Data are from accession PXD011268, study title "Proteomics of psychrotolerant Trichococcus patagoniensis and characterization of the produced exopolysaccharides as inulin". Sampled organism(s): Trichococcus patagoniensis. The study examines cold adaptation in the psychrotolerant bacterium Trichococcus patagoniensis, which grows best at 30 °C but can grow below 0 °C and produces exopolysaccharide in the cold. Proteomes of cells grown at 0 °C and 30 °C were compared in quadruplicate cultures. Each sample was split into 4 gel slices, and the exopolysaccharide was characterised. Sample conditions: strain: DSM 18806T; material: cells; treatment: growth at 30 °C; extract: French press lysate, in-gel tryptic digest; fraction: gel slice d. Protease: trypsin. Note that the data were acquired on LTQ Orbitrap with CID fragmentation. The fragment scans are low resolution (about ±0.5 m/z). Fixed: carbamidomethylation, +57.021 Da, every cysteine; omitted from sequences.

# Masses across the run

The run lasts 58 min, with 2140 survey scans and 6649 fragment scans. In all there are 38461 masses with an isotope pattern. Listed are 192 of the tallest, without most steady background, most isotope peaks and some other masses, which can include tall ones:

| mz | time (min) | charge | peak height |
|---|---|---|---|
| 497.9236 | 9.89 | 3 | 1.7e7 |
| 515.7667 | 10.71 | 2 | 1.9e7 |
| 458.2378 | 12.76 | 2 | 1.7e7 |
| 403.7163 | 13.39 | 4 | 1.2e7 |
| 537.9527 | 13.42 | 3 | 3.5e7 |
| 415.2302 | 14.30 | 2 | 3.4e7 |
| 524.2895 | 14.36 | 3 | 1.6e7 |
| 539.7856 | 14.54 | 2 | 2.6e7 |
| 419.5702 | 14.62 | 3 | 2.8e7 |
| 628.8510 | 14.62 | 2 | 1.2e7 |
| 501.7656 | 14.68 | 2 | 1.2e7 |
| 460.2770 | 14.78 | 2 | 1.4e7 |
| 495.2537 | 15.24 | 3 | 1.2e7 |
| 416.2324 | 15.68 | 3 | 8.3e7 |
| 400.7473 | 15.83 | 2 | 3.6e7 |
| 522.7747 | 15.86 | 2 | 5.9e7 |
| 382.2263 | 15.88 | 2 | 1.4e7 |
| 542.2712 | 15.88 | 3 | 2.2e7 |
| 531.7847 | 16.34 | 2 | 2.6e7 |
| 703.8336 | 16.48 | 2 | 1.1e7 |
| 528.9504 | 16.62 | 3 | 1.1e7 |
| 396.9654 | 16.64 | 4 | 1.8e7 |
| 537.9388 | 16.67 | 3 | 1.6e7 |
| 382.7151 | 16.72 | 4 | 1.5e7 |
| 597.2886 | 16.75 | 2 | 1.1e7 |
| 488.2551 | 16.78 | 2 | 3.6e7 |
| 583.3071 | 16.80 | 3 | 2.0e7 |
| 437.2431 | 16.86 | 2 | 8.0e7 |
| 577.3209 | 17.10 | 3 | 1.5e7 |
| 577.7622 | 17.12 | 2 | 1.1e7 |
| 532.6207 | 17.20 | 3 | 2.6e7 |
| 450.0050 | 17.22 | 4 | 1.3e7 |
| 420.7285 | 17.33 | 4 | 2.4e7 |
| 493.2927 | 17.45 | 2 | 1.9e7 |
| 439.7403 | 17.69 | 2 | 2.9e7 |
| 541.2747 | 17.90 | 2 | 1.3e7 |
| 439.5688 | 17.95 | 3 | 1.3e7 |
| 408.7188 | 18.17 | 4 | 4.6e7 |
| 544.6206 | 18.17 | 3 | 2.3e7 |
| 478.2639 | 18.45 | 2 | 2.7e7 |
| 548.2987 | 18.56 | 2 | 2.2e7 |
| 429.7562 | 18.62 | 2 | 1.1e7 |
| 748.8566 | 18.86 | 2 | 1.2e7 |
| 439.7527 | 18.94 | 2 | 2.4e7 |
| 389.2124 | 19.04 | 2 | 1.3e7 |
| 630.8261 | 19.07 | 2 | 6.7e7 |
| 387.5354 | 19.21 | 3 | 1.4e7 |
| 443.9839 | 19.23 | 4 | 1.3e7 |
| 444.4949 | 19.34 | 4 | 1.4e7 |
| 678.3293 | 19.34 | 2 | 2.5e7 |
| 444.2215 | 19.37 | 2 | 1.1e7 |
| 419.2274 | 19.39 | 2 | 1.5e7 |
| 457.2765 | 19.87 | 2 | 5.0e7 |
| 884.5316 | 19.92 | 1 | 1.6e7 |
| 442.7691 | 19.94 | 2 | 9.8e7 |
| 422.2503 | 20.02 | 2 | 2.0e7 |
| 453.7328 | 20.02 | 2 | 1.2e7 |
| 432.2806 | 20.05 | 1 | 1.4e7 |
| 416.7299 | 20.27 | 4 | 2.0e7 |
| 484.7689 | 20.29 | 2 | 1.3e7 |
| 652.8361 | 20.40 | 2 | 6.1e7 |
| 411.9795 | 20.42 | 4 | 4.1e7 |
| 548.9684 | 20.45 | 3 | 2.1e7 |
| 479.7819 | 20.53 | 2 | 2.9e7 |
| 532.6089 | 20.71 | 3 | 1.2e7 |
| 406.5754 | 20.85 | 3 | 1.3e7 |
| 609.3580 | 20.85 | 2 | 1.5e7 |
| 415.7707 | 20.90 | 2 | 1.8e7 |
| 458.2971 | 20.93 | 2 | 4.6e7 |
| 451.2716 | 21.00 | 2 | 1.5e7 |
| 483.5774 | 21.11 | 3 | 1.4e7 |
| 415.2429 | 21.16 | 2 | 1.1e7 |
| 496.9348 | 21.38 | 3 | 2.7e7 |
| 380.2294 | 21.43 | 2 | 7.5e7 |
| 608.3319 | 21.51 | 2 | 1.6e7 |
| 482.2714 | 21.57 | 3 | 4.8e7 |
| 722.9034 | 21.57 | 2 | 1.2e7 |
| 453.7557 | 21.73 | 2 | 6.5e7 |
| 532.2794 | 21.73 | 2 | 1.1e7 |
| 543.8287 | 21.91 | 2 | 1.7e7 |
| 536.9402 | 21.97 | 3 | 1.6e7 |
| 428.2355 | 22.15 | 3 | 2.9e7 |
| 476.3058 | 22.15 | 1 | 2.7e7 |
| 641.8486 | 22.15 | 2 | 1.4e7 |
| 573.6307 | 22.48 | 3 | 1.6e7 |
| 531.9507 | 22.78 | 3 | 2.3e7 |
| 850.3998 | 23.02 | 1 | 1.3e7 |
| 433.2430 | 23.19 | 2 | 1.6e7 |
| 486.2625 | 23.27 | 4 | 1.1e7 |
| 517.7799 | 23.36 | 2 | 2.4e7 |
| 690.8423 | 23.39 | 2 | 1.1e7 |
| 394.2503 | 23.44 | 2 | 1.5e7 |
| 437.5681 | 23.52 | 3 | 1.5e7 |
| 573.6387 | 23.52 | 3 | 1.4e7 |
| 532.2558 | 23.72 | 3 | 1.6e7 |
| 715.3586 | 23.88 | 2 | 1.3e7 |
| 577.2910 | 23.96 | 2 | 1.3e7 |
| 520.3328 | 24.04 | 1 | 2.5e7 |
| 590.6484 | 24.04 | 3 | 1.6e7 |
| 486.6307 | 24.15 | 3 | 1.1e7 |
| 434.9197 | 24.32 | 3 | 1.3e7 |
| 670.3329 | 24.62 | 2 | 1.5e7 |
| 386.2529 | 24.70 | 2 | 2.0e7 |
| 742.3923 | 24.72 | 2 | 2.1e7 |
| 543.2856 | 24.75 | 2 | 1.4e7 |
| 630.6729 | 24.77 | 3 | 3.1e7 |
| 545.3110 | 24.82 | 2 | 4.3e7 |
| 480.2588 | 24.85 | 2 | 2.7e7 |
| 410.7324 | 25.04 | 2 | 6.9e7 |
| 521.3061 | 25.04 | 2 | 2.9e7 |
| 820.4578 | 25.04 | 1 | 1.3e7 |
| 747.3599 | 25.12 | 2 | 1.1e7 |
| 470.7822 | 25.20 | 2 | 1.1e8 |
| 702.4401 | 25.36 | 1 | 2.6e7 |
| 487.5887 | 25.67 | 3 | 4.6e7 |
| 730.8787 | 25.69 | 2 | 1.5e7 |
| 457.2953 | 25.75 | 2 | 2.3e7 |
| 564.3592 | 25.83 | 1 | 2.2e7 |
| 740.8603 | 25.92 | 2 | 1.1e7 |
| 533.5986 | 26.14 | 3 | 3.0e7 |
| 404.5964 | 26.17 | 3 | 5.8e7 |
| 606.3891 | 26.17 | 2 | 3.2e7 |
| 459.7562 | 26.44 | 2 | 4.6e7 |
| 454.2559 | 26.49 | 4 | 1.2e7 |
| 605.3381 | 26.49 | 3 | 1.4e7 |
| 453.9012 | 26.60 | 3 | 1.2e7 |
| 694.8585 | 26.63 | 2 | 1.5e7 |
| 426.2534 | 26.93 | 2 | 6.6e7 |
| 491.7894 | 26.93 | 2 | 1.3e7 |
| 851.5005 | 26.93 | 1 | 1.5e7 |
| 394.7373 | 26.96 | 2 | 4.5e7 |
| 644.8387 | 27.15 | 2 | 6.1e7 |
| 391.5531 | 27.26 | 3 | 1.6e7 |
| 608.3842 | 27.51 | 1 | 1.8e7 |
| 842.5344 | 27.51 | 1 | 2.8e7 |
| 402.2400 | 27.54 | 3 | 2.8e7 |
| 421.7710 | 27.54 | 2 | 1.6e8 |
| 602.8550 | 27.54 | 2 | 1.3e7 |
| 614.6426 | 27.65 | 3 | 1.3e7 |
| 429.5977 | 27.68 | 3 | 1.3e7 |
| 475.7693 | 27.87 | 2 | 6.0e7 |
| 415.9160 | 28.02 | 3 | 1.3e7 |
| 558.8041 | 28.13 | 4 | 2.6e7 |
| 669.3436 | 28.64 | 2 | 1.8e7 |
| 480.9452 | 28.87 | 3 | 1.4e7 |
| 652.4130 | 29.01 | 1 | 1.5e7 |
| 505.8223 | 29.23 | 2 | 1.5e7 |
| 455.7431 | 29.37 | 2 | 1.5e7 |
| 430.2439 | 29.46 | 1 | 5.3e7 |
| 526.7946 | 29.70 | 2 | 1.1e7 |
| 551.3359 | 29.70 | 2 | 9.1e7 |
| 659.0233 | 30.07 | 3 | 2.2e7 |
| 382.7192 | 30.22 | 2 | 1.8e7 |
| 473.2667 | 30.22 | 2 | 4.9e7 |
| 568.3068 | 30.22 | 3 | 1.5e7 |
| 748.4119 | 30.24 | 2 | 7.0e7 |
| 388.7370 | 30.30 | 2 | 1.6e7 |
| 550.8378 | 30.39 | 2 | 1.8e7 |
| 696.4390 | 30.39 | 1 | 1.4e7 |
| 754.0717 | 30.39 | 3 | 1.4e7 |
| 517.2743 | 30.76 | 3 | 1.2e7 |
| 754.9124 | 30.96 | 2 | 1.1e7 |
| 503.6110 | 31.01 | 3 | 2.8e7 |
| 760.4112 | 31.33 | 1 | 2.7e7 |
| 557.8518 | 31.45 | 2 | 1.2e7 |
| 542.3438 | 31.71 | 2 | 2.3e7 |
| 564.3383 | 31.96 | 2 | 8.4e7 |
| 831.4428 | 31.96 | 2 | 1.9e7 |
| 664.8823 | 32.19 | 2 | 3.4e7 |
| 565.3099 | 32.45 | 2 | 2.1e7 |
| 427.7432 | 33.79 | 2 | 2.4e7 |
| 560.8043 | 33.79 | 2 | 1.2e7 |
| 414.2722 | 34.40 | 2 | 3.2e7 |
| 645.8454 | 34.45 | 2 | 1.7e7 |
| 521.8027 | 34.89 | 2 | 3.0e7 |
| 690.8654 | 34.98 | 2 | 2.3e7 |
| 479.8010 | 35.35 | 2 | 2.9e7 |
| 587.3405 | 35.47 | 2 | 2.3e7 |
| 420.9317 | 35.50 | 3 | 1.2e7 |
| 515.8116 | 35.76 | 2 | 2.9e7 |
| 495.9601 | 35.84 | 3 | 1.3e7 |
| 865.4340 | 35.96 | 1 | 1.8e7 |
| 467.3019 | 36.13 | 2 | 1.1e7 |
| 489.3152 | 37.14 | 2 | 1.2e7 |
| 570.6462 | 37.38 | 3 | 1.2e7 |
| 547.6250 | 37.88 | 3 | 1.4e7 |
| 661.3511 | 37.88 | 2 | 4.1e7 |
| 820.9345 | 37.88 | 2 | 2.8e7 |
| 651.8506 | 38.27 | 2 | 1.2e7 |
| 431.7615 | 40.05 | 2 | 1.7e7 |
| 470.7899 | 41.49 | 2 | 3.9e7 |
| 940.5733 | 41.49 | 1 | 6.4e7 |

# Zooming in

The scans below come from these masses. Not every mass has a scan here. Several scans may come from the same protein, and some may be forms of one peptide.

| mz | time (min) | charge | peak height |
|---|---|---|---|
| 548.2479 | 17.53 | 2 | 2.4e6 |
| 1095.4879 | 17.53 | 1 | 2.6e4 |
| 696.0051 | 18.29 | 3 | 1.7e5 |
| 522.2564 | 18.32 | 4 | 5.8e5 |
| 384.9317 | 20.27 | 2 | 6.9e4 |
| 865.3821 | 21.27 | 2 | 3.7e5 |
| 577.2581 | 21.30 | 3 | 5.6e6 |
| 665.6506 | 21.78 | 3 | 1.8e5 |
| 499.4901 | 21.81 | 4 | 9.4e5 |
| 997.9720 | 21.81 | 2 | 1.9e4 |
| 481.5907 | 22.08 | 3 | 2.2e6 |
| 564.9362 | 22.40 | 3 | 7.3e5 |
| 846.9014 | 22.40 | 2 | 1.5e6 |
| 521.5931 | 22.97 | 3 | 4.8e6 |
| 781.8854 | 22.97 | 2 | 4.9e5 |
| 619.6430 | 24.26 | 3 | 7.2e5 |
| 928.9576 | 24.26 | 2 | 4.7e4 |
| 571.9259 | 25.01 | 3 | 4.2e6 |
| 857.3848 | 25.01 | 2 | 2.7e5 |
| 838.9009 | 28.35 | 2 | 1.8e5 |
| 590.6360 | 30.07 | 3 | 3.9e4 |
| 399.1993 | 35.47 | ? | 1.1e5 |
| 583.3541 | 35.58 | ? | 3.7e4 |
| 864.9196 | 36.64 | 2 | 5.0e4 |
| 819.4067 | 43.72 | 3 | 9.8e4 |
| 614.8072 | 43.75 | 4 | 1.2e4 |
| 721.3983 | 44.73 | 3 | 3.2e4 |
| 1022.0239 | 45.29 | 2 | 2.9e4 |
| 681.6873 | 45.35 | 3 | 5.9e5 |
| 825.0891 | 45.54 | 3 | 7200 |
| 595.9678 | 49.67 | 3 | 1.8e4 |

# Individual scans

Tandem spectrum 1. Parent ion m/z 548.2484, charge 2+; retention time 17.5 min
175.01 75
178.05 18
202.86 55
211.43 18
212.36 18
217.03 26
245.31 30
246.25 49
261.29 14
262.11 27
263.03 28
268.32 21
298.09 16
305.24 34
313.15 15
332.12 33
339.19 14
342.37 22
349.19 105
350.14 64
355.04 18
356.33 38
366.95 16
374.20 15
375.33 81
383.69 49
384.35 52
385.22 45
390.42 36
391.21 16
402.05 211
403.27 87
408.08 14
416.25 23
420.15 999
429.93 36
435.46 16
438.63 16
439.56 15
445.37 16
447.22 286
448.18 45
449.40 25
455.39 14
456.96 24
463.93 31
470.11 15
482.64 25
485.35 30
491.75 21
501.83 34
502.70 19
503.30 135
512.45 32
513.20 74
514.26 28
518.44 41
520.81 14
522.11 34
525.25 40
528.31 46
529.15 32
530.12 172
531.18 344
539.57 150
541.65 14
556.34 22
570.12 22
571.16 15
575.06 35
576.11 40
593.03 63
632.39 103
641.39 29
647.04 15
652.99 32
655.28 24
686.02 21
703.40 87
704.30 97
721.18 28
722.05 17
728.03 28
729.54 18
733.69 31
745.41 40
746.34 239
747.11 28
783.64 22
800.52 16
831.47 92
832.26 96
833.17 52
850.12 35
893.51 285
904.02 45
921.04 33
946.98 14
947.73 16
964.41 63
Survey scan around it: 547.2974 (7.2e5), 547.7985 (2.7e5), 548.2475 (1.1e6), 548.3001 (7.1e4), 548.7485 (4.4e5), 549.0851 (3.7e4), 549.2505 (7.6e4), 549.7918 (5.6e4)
Hits:
1) MAFNEQEAR [confident]
Labelled peaks: y2 at 246.25, y3 at 375.33, y4 at 503.30, y5 at 632.39, y6 at 746.34, y7 at 893.51, y8 at 964.41, b6 at 721.18, b3-H2O at 332.12, b5-NH3 at 576.11, b6-H2O at 703.40, b6-NH3 at 704.30, b7-H2O at 832.26, b4-NH3 or y7 2+ at 447.22, parent-H2O 2+ at 539.57, b6 isotope at 722.05

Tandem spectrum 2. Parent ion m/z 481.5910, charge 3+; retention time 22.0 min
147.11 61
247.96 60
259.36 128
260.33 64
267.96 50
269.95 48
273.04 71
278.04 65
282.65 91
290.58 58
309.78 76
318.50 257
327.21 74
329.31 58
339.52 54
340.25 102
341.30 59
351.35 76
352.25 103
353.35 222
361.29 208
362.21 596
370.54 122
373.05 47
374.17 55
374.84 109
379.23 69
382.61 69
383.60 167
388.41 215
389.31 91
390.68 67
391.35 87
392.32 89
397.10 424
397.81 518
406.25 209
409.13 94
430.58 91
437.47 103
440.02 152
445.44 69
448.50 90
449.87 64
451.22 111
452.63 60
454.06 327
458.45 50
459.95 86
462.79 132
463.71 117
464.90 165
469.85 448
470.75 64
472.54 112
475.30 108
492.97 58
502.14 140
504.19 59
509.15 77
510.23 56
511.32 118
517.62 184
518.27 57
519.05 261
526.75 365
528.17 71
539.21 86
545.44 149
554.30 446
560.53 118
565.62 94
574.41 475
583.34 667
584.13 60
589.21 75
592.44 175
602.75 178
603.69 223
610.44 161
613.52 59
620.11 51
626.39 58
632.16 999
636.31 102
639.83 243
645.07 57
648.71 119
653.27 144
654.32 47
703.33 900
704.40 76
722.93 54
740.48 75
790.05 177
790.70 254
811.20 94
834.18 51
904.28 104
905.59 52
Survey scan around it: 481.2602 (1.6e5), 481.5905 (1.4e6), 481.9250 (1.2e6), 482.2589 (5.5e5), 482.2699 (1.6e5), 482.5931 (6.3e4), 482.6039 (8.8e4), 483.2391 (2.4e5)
Hits:
1) HKICNSALQLMK [confident]
Labelled peaks: y2 at 278.04, y4 at 519.05, y5 at 632.16, y6 at 703.33, y6 2+ at 352.25, y8 at 904.28, y8 2+ at 452.63, y10 2+ at 589.21, b3 at 379.23, b4 at 539.21, b6 2+ at 370.54, b7 at 811.20, b7 2+ at 406.25, b8 2+ at 462.79, b9 2+ at 526.75, b10 2+ at 583.34, b11 2+ at 648.71, y3-H2O at 373.05, b2-H2O at 247.96, b7-H2O 2+ at 397.10, b11-H2O 2+ at 639.83, y11 2+ or b5 at 653.27, y6 isotope at 704.40

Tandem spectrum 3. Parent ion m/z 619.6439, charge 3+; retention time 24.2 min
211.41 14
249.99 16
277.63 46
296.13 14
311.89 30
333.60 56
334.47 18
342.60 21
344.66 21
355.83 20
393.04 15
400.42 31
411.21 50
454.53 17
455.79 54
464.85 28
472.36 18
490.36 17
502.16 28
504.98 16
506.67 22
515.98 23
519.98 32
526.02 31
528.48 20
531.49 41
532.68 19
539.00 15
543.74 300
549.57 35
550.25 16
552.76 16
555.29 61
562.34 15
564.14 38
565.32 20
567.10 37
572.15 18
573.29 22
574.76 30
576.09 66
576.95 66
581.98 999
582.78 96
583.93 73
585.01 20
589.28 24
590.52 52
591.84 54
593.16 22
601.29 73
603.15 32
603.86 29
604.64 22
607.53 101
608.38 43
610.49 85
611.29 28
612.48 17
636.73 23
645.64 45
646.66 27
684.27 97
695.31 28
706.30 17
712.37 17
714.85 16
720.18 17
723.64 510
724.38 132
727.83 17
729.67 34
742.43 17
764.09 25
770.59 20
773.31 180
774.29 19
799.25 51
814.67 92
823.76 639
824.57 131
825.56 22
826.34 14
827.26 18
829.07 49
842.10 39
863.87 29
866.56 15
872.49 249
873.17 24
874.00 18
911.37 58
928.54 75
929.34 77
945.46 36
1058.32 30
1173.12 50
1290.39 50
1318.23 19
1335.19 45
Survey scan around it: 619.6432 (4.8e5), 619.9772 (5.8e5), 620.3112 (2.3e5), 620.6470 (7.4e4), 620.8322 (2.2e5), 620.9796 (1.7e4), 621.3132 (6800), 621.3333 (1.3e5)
Hits:
1) IPTVGVYAQEDEGSVHR [confident]
Labelled peaks: y5 at 555.29, y6 at 684.27, y7 at 799.25, y8 at 928.54, y8 2+ at 464.85, y11 at 1290.39, y12 2+ at 695.31, y15 2+ at 823.76, y16 2+ at 872.49, y16 3+ at 581.98, b9 at 929.34, b16 2+ at 842.10, y15-H2O 2+ at 814.67, y15-H2O 3+ at 543.74, y13 2+ or b14 2+ at 723.64, y14 2+ or b15 2+ at 773.31

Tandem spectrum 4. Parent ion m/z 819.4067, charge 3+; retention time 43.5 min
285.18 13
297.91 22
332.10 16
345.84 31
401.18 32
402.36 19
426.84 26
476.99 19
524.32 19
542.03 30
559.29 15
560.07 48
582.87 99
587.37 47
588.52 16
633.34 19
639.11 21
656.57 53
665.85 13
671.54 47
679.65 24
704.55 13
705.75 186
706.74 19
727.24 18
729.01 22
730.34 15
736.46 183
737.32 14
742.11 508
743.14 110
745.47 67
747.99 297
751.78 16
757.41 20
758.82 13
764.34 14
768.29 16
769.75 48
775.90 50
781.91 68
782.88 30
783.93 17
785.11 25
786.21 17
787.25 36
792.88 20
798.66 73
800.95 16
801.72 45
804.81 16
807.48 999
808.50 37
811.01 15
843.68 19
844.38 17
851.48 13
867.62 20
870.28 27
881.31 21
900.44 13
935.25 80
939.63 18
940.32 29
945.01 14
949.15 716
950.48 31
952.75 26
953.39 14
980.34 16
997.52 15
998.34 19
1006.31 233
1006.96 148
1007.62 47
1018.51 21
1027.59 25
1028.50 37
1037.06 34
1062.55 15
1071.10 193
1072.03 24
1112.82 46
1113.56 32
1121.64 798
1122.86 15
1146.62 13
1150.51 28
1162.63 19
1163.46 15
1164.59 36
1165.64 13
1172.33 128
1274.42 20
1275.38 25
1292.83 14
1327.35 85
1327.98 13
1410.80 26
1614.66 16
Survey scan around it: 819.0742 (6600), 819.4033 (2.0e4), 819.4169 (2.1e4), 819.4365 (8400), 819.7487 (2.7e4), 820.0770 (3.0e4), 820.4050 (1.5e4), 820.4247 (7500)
Hits:
1) ITTEDPLNNFFPDTGKINTYR [confident]
Labelled peaks: y10 at 1164.59, y10 2+ at 582.87, y11 2+ at 656.57, y16 2+ at 949.15, y17 2+ at 1006.31, y17 3+ at 671.54, y18 2+ at 1071.10, y19 2+ at 1121.64, y19 3+ at 747.99, y20 2+ at 1172.33, y20 3+ at 781.91, b5 at 560.07, y19-H2O 3+ at 742.11, y10 isotope at 1165.64

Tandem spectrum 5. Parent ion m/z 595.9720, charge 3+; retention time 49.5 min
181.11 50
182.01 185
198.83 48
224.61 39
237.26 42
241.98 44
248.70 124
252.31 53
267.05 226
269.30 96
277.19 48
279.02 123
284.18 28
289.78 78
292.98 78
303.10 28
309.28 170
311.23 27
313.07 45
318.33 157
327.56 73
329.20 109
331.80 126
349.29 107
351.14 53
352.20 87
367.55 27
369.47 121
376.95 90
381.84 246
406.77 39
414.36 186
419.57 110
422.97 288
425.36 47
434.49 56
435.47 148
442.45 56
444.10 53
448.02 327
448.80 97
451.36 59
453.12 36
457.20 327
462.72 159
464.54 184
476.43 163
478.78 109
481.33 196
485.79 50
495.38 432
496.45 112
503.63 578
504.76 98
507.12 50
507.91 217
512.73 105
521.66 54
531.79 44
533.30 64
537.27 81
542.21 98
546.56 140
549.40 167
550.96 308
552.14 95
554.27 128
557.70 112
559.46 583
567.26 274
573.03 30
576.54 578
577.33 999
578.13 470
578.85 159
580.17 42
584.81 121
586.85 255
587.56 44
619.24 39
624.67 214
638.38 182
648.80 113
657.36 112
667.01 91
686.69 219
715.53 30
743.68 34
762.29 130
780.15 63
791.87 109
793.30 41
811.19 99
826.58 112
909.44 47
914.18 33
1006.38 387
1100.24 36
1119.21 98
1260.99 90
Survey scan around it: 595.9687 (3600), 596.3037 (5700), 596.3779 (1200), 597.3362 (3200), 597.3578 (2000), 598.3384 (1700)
Hits:
1) TTFIDTTPELFEFPK [fairly confident]
Labelled peaks: y7 at 909.44, y9 2+ at 554.27, b11-H2O 2+ at 624.67, y8 2+ or b9 2+ at 503.63, y6-H2O or b7-H2O at 762.29, y8 or b9 at 1006.38

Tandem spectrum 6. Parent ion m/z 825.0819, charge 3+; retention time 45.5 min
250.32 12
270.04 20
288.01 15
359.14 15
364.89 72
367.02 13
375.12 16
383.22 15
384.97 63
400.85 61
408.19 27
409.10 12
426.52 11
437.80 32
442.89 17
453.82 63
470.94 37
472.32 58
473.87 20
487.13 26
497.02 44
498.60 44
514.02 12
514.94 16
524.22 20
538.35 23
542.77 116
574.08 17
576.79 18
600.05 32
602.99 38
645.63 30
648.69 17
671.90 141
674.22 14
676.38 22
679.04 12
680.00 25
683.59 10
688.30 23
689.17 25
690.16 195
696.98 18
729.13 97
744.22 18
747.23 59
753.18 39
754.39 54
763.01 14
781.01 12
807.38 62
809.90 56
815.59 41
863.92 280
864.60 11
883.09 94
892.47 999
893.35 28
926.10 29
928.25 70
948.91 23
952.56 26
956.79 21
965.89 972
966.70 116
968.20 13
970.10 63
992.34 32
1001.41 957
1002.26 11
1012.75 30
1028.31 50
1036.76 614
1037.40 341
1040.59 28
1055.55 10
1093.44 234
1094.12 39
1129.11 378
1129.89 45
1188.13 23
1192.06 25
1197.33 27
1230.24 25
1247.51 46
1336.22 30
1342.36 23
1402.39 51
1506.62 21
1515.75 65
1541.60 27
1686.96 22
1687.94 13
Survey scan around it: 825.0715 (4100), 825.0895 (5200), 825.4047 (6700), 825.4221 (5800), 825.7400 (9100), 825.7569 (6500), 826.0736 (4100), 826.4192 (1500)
Hits:
1) SEALAAFGSDEIYVEKYIQDPK [confident]
Labelled peaks: y4 at 487.13, y5 at 600.05, y14 2+ at 863.92, y15 2+ at 892.47, y16 2+ at 965.89, y17 2+ at 1001.41, y18 2+ at 1036.76, y19 2+ at 1093.44, y20 2+ at 1129.11, b7 at 690.16, b8 at 747.23, y12-H2O at 1506.62, b3-H2O at 270.04, b8-H2O at 729.13

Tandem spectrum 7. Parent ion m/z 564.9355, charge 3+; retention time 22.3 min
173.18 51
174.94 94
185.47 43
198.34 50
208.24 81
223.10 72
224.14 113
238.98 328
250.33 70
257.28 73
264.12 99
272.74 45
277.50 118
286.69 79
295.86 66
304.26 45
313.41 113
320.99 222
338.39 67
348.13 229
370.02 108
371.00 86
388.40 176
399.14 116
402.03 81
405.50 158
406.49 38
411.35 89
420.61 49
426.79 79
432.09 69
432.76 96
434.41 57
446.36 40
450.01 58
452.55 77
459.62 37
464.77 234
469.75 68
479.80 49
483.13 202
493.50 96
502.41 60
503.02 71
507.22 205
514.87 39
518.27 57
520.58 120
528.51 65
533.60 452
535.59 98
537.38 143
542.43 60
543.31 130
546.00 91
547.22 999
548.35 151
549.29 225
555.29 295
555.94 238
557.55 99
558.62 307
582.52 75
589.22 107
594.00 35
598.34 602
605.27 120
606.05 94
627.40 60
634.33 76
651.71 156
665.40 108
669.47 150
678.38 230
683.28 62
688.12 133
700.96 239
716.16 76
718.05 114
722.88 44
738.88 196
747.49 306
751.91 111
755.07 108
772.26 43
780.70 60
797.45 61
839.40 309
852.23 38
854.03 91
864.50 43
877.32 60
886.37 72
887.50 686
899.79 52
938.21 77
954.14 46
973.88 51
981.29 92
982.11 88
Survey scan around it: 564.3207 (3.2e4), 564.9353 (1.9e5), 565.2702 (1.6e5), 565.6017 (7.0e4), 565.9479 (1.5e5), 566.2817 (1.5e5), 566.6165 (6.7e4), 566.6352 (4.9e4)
Hits:
1) VVEVAPCVSM[+15.9949]SDEVR [confident]
Labelled peaks: y1 at 174.94, y4 at 518.27, y5 at 605.27, y7 at 839.40, y8 2+ at 469.75, y10 2+ at 598.34, y12 2+ at 683.28, y13 2+ at 747.49, y14 2+ at 797.45

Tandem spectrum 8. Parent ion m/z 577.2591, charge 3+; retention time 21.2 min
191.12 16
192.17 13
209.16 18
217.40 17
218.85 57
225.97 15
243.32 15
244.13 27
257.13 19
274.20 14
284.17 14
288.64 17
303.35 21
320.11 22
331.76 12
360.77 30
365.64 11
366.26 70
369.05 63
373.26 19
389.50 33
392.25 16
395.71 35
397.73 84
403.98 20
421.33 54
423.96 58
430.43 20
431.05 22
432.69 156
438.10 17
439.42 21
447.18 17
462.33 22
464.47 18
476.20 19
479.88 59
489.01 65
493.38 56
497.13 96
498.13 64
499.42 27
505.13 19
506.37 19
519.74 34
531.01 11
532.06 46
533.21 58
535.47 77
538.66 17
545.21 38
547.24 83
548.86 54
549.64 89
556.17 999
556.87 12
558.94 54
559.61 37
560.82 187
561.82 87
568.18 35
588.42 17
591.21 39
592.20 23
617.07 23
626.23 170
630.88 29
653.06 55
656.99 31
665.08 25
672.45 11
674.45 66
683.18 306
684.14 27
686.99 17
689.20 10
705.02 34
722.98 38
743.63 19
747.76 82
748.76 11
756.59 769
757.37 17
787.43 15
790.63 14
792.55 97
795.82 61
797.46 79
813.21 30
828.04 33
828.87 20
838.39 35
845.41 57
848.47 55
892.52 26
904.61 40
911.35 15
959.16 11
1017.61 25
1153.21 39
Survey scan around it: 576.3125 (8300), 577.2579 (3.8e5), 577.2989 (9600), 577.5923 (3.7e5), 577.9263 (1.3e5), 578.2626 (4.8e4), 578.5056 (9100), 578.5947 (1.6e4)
Hits:
1) M[+15.9949]AFNEQEAREGFER [confident]
Labelled peaks: y7 2+ at 432.69, y8 2+ at 497.13, y9 2+ at 560.82, y10 2+ at 626.23, y11 2+ at 683.18, y12 2+ at 756.59, b2 at 218.85, b4 at 479.88, b9 2+ at 547.24, y12-NH3 2+ or y12-H2O 2+ at 747.76

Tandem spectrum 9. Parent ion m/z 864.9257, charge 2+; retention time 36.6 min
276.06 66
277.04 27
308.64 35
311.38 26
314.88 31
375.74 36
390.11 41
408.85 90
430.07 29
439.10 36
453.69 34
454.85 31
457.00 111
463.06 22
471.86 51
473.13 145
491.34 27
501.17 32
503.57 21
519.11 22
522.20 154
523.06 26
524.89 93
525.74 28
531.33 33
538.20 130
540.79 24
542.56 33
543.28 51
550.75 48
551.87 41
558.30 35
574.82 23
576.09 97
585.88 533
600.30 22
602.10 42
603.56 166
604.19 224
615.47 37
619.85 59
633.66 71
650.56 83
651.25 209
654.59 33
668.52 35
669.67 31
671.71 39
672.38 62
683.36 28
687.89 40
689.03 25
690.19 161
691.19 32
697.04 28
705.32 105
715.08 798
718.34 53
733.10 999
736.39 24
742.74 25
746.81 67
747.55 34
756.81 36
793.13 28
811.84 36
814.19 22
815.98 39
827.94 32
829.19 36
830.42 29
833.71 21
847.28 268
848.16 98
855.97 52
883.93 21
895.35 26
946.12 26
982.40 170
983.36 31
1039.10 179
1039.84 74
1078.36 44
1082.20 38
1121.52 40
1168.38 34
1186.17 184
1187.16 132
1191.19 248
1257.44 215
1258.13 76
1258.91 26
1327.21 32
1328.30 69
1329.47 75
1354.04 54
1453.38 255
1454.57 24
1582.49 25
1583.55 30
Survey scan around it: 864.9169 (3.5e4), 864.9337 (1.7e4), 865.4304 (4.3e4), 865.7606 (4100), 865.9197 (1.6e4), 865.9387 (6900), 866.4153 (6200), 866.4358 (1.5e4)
Hits:
1) SEALAAFGSDEIYVEK [confident]
Labelled peaks: y2 at 276.06, y4 at 538.20, y5 at 651.25, y7 at 895.35, y8 at 982.40, y9 at 1039.10, y10 at 1186.17, y11 at 1257.44, b6 at 543.28, b7 at 690.19, b11 at 1078.36, b12 at 1191.19, b14 at 1453.38, b15 at 1582.49, y10-H2O at 1168.38, b6-H2O at 524.89, b6-H2O isotope at 525.74, b7 isotope at 691.19, y8 isotope at 983.36, y10 isotope at 1187.16, b14 isotope at 1454.57, b15 isotope at 1583.55

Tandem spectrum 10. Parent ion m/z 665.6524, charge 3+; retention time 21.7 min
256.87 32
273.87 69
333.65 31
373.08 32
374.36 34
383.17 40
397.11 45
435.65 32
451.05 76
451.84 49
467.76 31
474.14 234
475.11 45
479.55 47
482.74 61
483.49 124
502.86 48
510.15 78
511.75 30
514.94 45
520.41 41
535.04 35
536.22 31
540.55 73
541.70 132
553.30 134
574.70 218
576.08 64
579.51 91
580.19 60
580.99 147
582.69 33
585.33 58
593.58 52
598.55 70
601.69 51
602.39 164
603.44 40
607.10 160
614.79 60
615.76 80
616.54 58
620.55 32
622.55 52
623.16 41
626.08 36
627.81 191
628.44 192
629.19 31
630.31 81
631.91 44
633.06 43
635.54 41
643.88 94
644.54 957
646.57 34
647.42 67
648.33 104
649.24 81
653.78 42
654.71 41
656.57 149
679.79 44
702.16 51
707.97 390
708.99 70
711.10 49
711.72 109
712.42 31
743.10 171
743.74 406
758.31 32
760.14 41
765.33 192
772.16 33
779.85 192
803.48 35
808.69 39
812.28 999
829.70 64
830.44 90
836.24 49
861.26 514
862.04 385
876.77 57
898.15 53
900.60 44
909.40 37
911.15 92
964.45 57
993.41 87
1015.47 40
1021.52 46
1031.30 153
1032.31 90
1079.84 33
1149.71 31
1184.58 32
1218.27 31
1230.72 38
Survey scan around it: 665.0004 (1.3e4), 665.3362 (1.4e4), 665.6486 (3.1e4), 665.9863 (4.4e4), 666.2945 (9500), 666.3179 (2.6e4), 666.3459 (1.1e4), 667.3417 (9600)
Hits:
1) LCVHASTFDQAVSKM[+15.9949]ER [confident]
Labelled peaks: y3 at 451.05, y6 at 765.33, y7 at 836.24, y8 at 964.45, y8 2+ at 482.74, y12 2+ at 707.97, y13 2+ at 743.74, y14 2+ at 812.28, y14 3+ at 541.70, y15 2+ at 861.26, y15 3+ at 574.70, b2 at 273.87, b3 at 373.08, b4 at 510.15, b5 at 580.99, b9 at 1031.30, b16 2+ at 911.15, y5-H2O at 648.33, y8-NH3 2+ or y8-H2O 2+ at 474.14, b9 isotope at 1032.31

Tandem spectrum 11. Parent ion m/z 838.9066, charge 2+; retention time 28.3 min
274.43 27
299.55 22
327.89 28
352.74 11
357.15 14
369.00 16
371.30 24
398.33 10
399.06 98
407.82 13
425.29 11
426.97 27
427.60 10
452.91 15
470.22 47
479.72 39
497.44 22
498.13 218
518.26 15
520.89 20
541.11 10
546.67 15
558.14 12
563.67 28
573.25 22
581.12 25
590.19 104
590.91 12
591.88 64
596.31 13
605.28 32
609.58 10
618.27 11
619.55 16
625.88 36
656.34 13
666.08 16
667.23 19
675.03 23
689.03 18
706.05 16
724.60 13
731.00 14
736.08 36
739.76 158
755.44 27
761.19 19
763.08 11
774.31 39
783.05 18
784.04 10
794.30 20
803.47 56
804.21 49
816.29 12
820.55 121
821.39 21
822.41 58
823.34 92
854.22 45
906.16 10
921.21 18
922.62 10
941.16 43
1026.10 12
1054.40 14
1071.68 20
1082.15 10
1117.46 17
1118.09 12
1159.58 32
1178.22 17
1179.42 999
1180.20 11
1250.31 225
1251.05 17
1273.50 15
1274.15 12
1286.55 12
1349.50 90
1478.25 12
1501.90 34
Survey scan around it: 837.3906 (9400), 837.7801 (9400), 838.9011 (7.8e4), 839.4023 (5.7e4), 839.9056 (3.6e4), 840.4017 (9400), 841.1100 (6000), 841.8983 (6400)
Against scan 7, the neutral mass is about 15.99 Da lighter. The peaks in common include that scan's y5. Shifted by that mass, divided by the ion's charge: scan 7's y7 to 823.34, y10 2+ to 590.19, y13 2+ to 739.76.
Hits:
1) VVEVAPCVSMSDEVR [confident]
Labelled peaks: y5 at 605.28, y6 at 736.08, y7 at 823.34, y10 at 1179.42, y10 2+ at 590.19, y11 at 1250.31, y11 2+ at 625.88, y12 at 1349.50, y13 2+ at 739.76, b3 at 327.89, b4 at 426.97, b5 at 498.13, b7 at 755.44, b8 at 854.22, b9 at 941.16, b11 at 1159.58, y10-H2O 2+ at 581.12, a4 at 399.06, a5 at 470.22

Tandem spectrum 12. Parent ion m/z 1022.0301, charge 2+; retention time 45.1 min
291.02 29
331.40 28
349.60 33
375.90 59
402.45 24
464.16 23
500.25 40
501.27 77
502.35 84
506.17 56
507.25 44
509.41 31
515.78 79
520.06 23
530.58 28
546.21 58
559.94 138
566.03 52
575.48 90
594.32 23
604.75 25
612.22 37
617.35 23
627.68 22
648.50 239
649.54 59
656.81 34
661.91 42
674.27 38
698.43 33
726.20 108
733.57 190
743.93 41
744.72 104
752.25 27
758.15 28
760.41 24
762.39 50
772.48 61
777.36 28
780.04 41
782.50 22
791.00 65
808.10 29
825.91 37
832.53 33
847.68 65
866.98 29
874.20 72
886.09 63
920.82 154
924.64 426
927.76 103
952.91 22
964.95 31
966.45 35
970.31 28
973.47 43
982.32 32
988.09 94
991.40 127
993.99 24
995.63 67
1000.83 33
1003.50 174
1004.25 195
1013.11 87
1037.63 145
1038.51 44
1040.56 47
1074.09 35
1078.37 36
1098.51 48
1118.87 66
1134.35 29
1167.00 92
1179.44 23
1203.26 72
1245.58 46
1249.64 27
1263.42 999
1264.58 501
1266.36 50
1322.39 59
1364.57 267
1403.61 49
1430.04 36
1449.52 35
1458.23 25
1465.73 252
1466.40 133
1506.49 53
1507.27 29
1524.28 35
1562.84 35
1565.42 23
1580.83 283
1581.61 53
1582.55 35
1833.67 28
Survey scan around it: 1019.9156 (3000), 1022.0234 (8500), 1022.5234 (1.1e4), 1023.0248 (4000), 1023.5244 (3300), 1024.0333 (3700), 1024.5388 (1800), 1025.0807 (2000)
Hits:
1) TTFIDTTPELFEFPKTR [confident]
Labelled peaks: y4 at 501.27, y5 at 648.50, y6 at 777.36, y7 at 924.64, y8 at 1037.63, y10 at 1263.42, y11 at 1364.57, y12 at 1465.73, y12 2+ at 733.57, y13 at 1580.83, y15 2+ at 920.82, y6-NH3 at 760.41, y13-H2O at 1562.84, b7-H2O at 762.39, parent-H2O 2+ at 1013.11, y5 isotope at 649.54, y8 isotope at 1038.51, y10 isotope at 1264.58

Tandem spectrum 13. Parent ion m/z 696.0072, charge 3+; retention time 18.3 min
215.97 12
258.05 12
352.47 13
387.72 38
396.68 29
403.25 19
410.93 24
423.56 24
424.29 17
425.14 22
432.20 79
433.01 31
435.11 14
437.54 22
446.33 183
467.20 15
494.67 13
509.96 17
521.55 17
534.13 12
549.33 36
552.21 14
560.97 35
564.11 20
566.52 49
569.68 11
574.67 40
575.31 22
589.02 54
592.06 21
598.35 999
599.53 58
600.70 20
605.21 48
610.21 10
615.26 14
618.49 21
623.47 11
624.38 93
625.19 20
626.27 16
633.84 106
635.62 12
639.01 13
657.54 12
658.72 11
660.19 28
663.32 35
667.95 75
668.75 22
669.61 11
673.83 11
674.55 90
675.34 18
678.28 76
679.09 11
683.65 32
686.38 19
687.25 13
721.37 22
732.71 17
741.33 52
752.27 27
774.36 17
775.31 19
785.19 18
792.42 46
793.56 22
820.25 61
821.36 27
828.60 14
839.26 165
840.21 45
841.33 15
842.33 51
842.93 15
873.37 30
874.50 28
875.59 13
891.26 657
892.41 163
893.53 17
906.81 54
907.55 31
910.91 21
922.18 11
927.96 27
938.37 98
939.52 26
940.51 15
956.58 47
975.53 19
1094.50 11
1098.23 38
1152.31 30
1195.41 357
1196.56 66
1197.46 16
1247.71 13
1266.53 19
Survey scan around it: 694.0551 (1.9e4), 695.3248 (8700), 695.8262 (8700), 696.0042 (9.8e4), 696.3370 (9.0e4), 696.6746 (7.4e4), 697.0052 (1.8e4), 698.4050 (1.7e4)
Relative to scan 7, the neutral mass is about 393.22 Da heavier. The peaks in common include that scan's y5, y7 and y10 2+.
Hits:
1) HQKVVEVAPCVSM[+15.9949]SDEVR [confident]
Labelled peaks: y5 at 605.21, y6 at 752.27, y7 at 839.26, y8 at 938.37, y10 at 1195.41, y10 2+ at 598.35, y11 2+ at 633.84, y16 2+ at 910.91, b6 at 721.37, b8 at 891.26, b8 2+ at 446.33, b10 2+ at 574.67, b11 2+ at 624.38, b12 2+ at 667.95, b13 2+ at 741.33, b15 2+ at 842.33, b16 2+ at 906.81, b17 2+ at 956.58, b8-H2O at 873.37, a7 at 792.42, y12-H2O 2+ or y12-NH3 2+ at 674.55, y7 isotope at 840.21, b8 isotope at 892.41, y8 isotope at 939.52, y10 isotope at 1196.56

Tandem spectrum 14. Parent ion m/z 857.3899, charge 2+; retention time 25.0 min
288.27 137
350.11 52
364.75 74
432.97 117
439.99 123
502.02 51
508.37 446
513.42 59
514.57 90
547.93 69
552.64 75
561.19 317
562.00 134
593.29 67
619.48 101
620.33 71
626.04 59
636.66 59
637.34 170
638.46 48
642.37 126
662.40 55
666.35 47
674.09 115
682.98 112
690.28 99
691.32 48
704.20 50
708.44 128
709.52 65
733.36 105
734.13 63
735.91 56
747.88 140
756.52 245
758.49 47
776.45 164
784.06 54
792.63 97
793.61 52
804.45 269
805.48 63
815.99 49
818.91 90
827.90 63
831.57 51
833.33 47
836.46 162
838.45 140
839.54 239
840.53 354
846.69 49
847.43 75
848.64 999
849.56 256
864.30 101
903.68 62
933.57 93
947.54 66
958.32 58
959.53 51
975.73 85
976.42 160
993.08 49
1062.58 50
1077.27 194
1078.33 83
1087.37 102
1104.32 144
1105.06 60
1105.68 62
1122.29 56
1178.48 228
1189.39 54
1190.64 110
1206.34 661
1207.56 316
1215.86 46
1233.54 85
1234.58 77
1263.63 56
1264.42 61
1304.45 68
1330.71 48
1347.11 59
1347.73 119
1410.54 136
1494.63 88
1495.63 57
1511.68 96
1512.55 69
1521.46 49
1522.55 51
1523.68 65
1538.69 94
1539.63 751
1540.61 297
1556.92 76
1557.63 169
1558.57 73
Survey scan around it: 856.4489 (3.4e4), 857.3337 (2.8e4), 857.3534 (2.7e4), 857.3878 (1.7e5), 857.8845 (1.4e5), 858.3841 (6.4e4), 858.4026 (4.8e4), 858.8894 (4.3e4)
Compared with scan 8, this peptide measures about 15.99 Da lighter. The peaks in common include scan 8's y7 2+, y9 2+, y11 2+ and y12 2+.
Hits:
1) MAFNEQEAREGFER [confident]
Labelled peaks: y4 at 508.37, y5 at 637.34, y7 at 864.30, y7 2+ at 432.97, y9 2+ at 561.19, y11 2+ at 682.98, y12 at 1511.68, y12 2+ at 756.52, b3 at 350.11, b5 at 593.29, b9 at 1077.27, b10 at 1206.34, b11 at 1263.63, b12 at 1410.54, b13 at 1539.63, y7-NH3 at 847.43, y8-NH3 at 976.42, y10-NH3 at 1233.54, y12-NH3 at 1494.63, b6-NH3 at 704.20, b7-NH3 at 833.33, b10-NH3 at 1189.39, b13-H2O at 1521.46, b13-NH3 at 1522.55, a10 at 1178.48, parent-H2O 2+ at 848.64, y5 isotope at 638.46, b9 isotope at 1078.33, y10-NH3 isotope at 1234.58, y12-NH3 isotope at 1495.63, y12 isotope at 1512.55, b13 isotope at 1540.61

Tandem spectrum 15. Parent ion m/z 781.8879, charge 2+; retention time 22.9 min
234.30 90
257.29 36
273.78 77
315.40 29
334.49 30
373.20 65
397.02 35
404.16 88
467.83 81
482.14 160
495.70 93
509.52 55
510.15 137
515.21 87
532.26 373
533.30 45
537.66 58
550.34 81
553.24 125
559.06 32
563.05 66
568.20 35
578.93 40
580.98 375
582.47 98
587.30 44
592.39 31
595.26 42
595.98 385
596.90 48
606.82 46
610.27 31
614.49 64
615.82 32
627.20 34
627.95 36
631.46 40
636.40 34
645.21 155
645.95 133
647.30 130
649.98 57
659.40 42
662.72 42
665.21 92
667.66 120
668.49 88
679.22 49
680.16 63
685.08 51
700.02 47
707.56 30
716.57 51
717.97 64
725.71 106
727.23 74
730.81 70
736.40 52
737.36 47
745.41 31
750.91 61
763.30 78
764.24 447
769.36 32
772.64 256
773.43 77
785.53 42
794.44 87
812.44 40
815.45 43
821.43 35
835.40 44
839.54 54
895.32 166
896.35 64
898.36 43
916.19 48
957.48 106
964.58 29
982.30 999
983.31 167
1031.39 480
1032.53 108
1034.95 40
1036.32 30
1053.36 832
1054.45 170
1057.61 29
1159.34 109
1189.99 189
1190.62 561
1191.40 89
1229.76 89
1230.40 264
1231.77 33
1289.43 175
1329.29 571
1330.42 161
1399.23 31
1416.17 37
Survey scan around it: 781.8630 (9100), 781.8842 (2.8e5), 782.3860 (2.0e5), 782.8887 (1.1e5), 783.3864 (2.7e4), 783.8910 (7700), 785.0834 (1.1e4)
Compared with scan 10, the neutral mass is about 432.17 Da lighter. Recurring here: that scan's b3, b4, b5 and b9. Shifted by that mass, divided by the ion's charge: scan 10's y7 to 404.16 (y4 here), y8 to 532.26 (y5 here), y14 2+ to 595.98 (y11 2+ here), y15 2+ to 645.21 (y12 2+ here).
Hits:
1) LCVHASTFDQAVSK [confident]
Labelled peaks: y4 at 404.16, y5 at 532.26, y6 at 647.30, y7 at 794.44, y8 at 895.32, y9 at 982.30, y10 at 1053.36, y11 at 1190.62, y11 2+ at 595.98, y12 at 1289.43, y12 2+ at 645.21, y13 2+ at 725.71, b3 at 373.20, b4 at 510.15, b5 at 580.98, b7 at 769.36, b8 at 916.19, b9 at 1031.39, b10 at 1159.34, b11 at 1230.40, b12 at 1329.29, b12 2+ at 665.21, y5-NH3 at 515.21, y10-NH3 at 1036.32, b5-H2O at 563.05, b8-H2O at 898.36, a4 at 482.14, a5 at 553.24, parent-H2O 2+ at 772.64, y5 isotope at 533.30, y8 isotope at 896.35, y9 isotope at 983.31, b9 isotope at 1032.53, y10 isotope at 1054.45, b12 isotope at 1330.42

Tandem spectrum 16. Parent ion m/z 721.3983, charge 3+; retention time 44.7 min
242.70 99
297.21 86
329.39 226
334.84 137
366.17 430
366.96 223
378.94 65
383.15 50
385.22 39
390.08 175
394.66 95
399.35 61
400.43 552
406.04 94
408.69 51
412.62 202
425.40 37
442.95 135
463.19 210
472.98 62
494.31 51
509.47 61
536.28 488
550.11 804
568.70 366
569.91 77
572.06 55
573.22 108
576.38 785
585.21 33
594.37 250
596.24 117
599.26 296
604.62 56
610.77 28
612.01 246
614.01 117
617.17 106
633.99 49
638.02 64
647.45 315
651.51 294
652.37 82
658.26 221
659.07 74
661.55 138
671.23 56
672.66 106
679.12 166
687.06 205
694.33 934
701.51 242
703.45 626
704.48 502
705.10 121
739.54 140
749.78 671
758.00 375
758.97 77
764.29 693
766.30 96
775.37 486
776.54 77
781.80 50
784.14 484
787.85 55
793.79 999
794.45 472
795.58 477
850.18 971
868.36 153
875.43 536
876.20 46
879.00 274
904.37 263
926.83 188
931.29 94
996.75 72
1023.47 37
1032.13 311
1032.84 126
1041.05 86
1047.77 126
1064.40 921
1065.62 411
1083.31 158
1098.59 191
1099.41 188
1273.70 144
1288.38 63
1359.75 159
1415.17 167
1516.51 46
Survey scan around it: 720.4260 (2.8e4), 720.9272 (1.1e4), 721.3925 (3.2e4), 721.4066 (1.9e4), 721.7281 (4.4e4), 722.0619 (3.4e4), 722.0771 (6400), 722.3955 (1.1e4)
Hits:
1) EIGIPQQANIPLIGAAIQCR [confident]
Labelled peaks: y3 at 463.19, y4 at 576.38, y5 at 647.45, y7 at 775.37, y10 at 1098.59, y10 2+ at 550.11, y16 2+ at 875.43, b7 at 766.30, b10 at 1064.40, b12 2+ at 638.02, b13 2+ at 694.33, b16 2+ at 793.79, b15-H2O 2+ at 749.78, a4 at 385.22, y7 isotope at 776.54

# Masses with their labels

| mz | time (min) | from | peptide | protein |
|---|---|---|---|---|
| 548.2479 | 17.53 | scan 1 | MAFNEQEAR | Pyruvate carboxylase (A0A2T5IMW3) |
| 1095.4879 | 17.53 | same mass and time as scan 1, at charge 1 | MAFNEQEAR | Pyruvate carboxylase (A0A2T5IMW3) |
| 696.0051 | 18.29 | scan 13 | HQKVVEVAPCVSM[+15.9949]SDEVR | Pyruvate carboxylase (A0A2T5IMW3) |
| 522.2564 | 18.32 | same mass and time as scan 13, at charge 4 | HQKVVEVAPCVSM[+15.9949]SDEVR | Pyruvate carboxylase (A0A2T5IMW3) |
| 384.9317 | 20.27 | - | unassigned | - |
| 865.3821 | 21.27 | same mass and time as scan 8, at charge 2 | M[+15.9949]AFNEQEAREGFER | Pyruvate carboxylase (A0A2T5IMW3) |
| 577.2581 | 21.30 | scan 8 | M[+15.9949]AFNEQEAREGFER | Pyruvate carboxylase (A0A2T5IMW3) |
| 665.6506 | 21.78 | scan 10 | LCVHASTFDQAVSKM[+15.9949]ER | Pyruvate carboxylase (A0A2T5IMW3) |
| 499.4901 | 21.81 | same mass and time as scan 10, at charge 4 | LCVHASTFDQAVSKM[+15.9949]ER | Pyruvate carboxylase (A0A2T5IMW3) |
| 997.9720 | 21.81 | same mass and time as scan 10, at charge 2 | LCVHASTFDQAVSKM[+15.9949]ER | Pyruvate carboxylase (A0A2T5IMW3) |
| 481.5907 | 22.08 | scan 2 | HKICNSALQLMK | Pyruvate carboxylase (A0A2T5IMW3) |
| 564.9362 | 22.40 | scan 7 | VVEVAPCVSM[+15.9949]SDEVR | Pyruvate carboxylase (A0A2T5IMW3) |
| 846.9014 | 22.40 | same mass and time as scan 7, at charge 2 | VVEVAPCVSM[+15.9949]SDEVR | Pyruvate carboxylase (A0A2T5IMW3) |
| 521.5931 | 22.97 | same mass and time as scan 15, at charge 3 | LCVHASTFDQAVSK | Pyruvate carboxylase (A0A2T5IMW3) |
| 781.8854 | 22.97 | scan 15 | LCVHASTFDQAVSK | Pyruvate carboxylase (A0A2T5IMW3) |
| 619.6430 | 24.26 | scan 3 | IPTVGVYAQEDEGSVHR | Pyruvate carboxylase (A0A2T5IMW3) |
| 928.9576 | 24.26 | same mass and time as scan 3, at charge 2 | IPTVGVYAQEDEGSVHR | Pyruvate carboxylase (A0A2T5IMW3) |
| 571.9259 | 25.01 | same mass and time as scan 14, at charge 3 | MAFNEQEAREGFER | Pyruvate carboxylase (A0A2T5IMW3) |
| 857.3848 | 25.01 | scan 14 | MAFNEQEAREGFER | Pyruvate carboxylase (A0A2T5IMW3) |
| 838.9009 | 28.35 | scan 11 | VVEVAPCVSMSDEVR | Pyruvate carboxylase (A0A2T5IMW3) |
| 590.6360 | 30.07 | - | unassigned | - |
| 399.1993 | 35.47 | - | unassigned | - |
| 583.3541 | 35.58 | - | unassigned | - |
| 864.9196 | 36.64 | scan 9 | SEALAAFGSDEIYVEK | Pyruvate carboxylase (A0A2T5IMW3) |
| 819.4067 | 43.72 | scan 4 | ITTEDPLNNFFPDTGKINTYR | Pyruvate carboxylase (A0A2T5IMW3) |
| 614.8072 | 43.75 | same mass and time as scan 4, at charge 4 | ITTEDPLNNFFPDTGKINTYR | Pyruvate carboxylase (A0A2T5IMW3) |
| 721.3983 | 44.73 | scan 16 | EIGIPQQANIPLIGAAIQCR | Pyruvate carboxylase (A0A2T5IMW3) |
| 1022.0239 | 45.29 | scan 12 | TTFIDTTPELFEFPKTR | Pyruvate carboxylase (A0A2T5IMW3) |
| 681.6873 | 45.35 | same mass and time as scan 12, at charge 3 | TTFIDTTPELFEFPKTR | Pyruvate carboxylase (A0A2T5IMW3) |
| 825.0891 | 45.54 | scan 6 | SEALAAFGSDEIYVEKYIQDPK | Pyruvate carboxylase (A0A2T5IMW3) |
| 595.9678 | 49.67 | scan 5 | TTFIDTTPELFEFPK | Pyruvate carboxylase (A0A2T5IMW3) |

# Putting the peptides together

- Scans 1, 2, 3, 4, 5, 6, 7, 8, 9, 10, 11, 12, 13, 14, 15 and 16: 14 peptides of Pyruvate carboxylase (C8U37_10548, A0A2T5IMW3). These scans cover residues 25-41, 170-183, 186-207, 235-264, 323-363, 394-410 and 443-459 of its 1143 residues.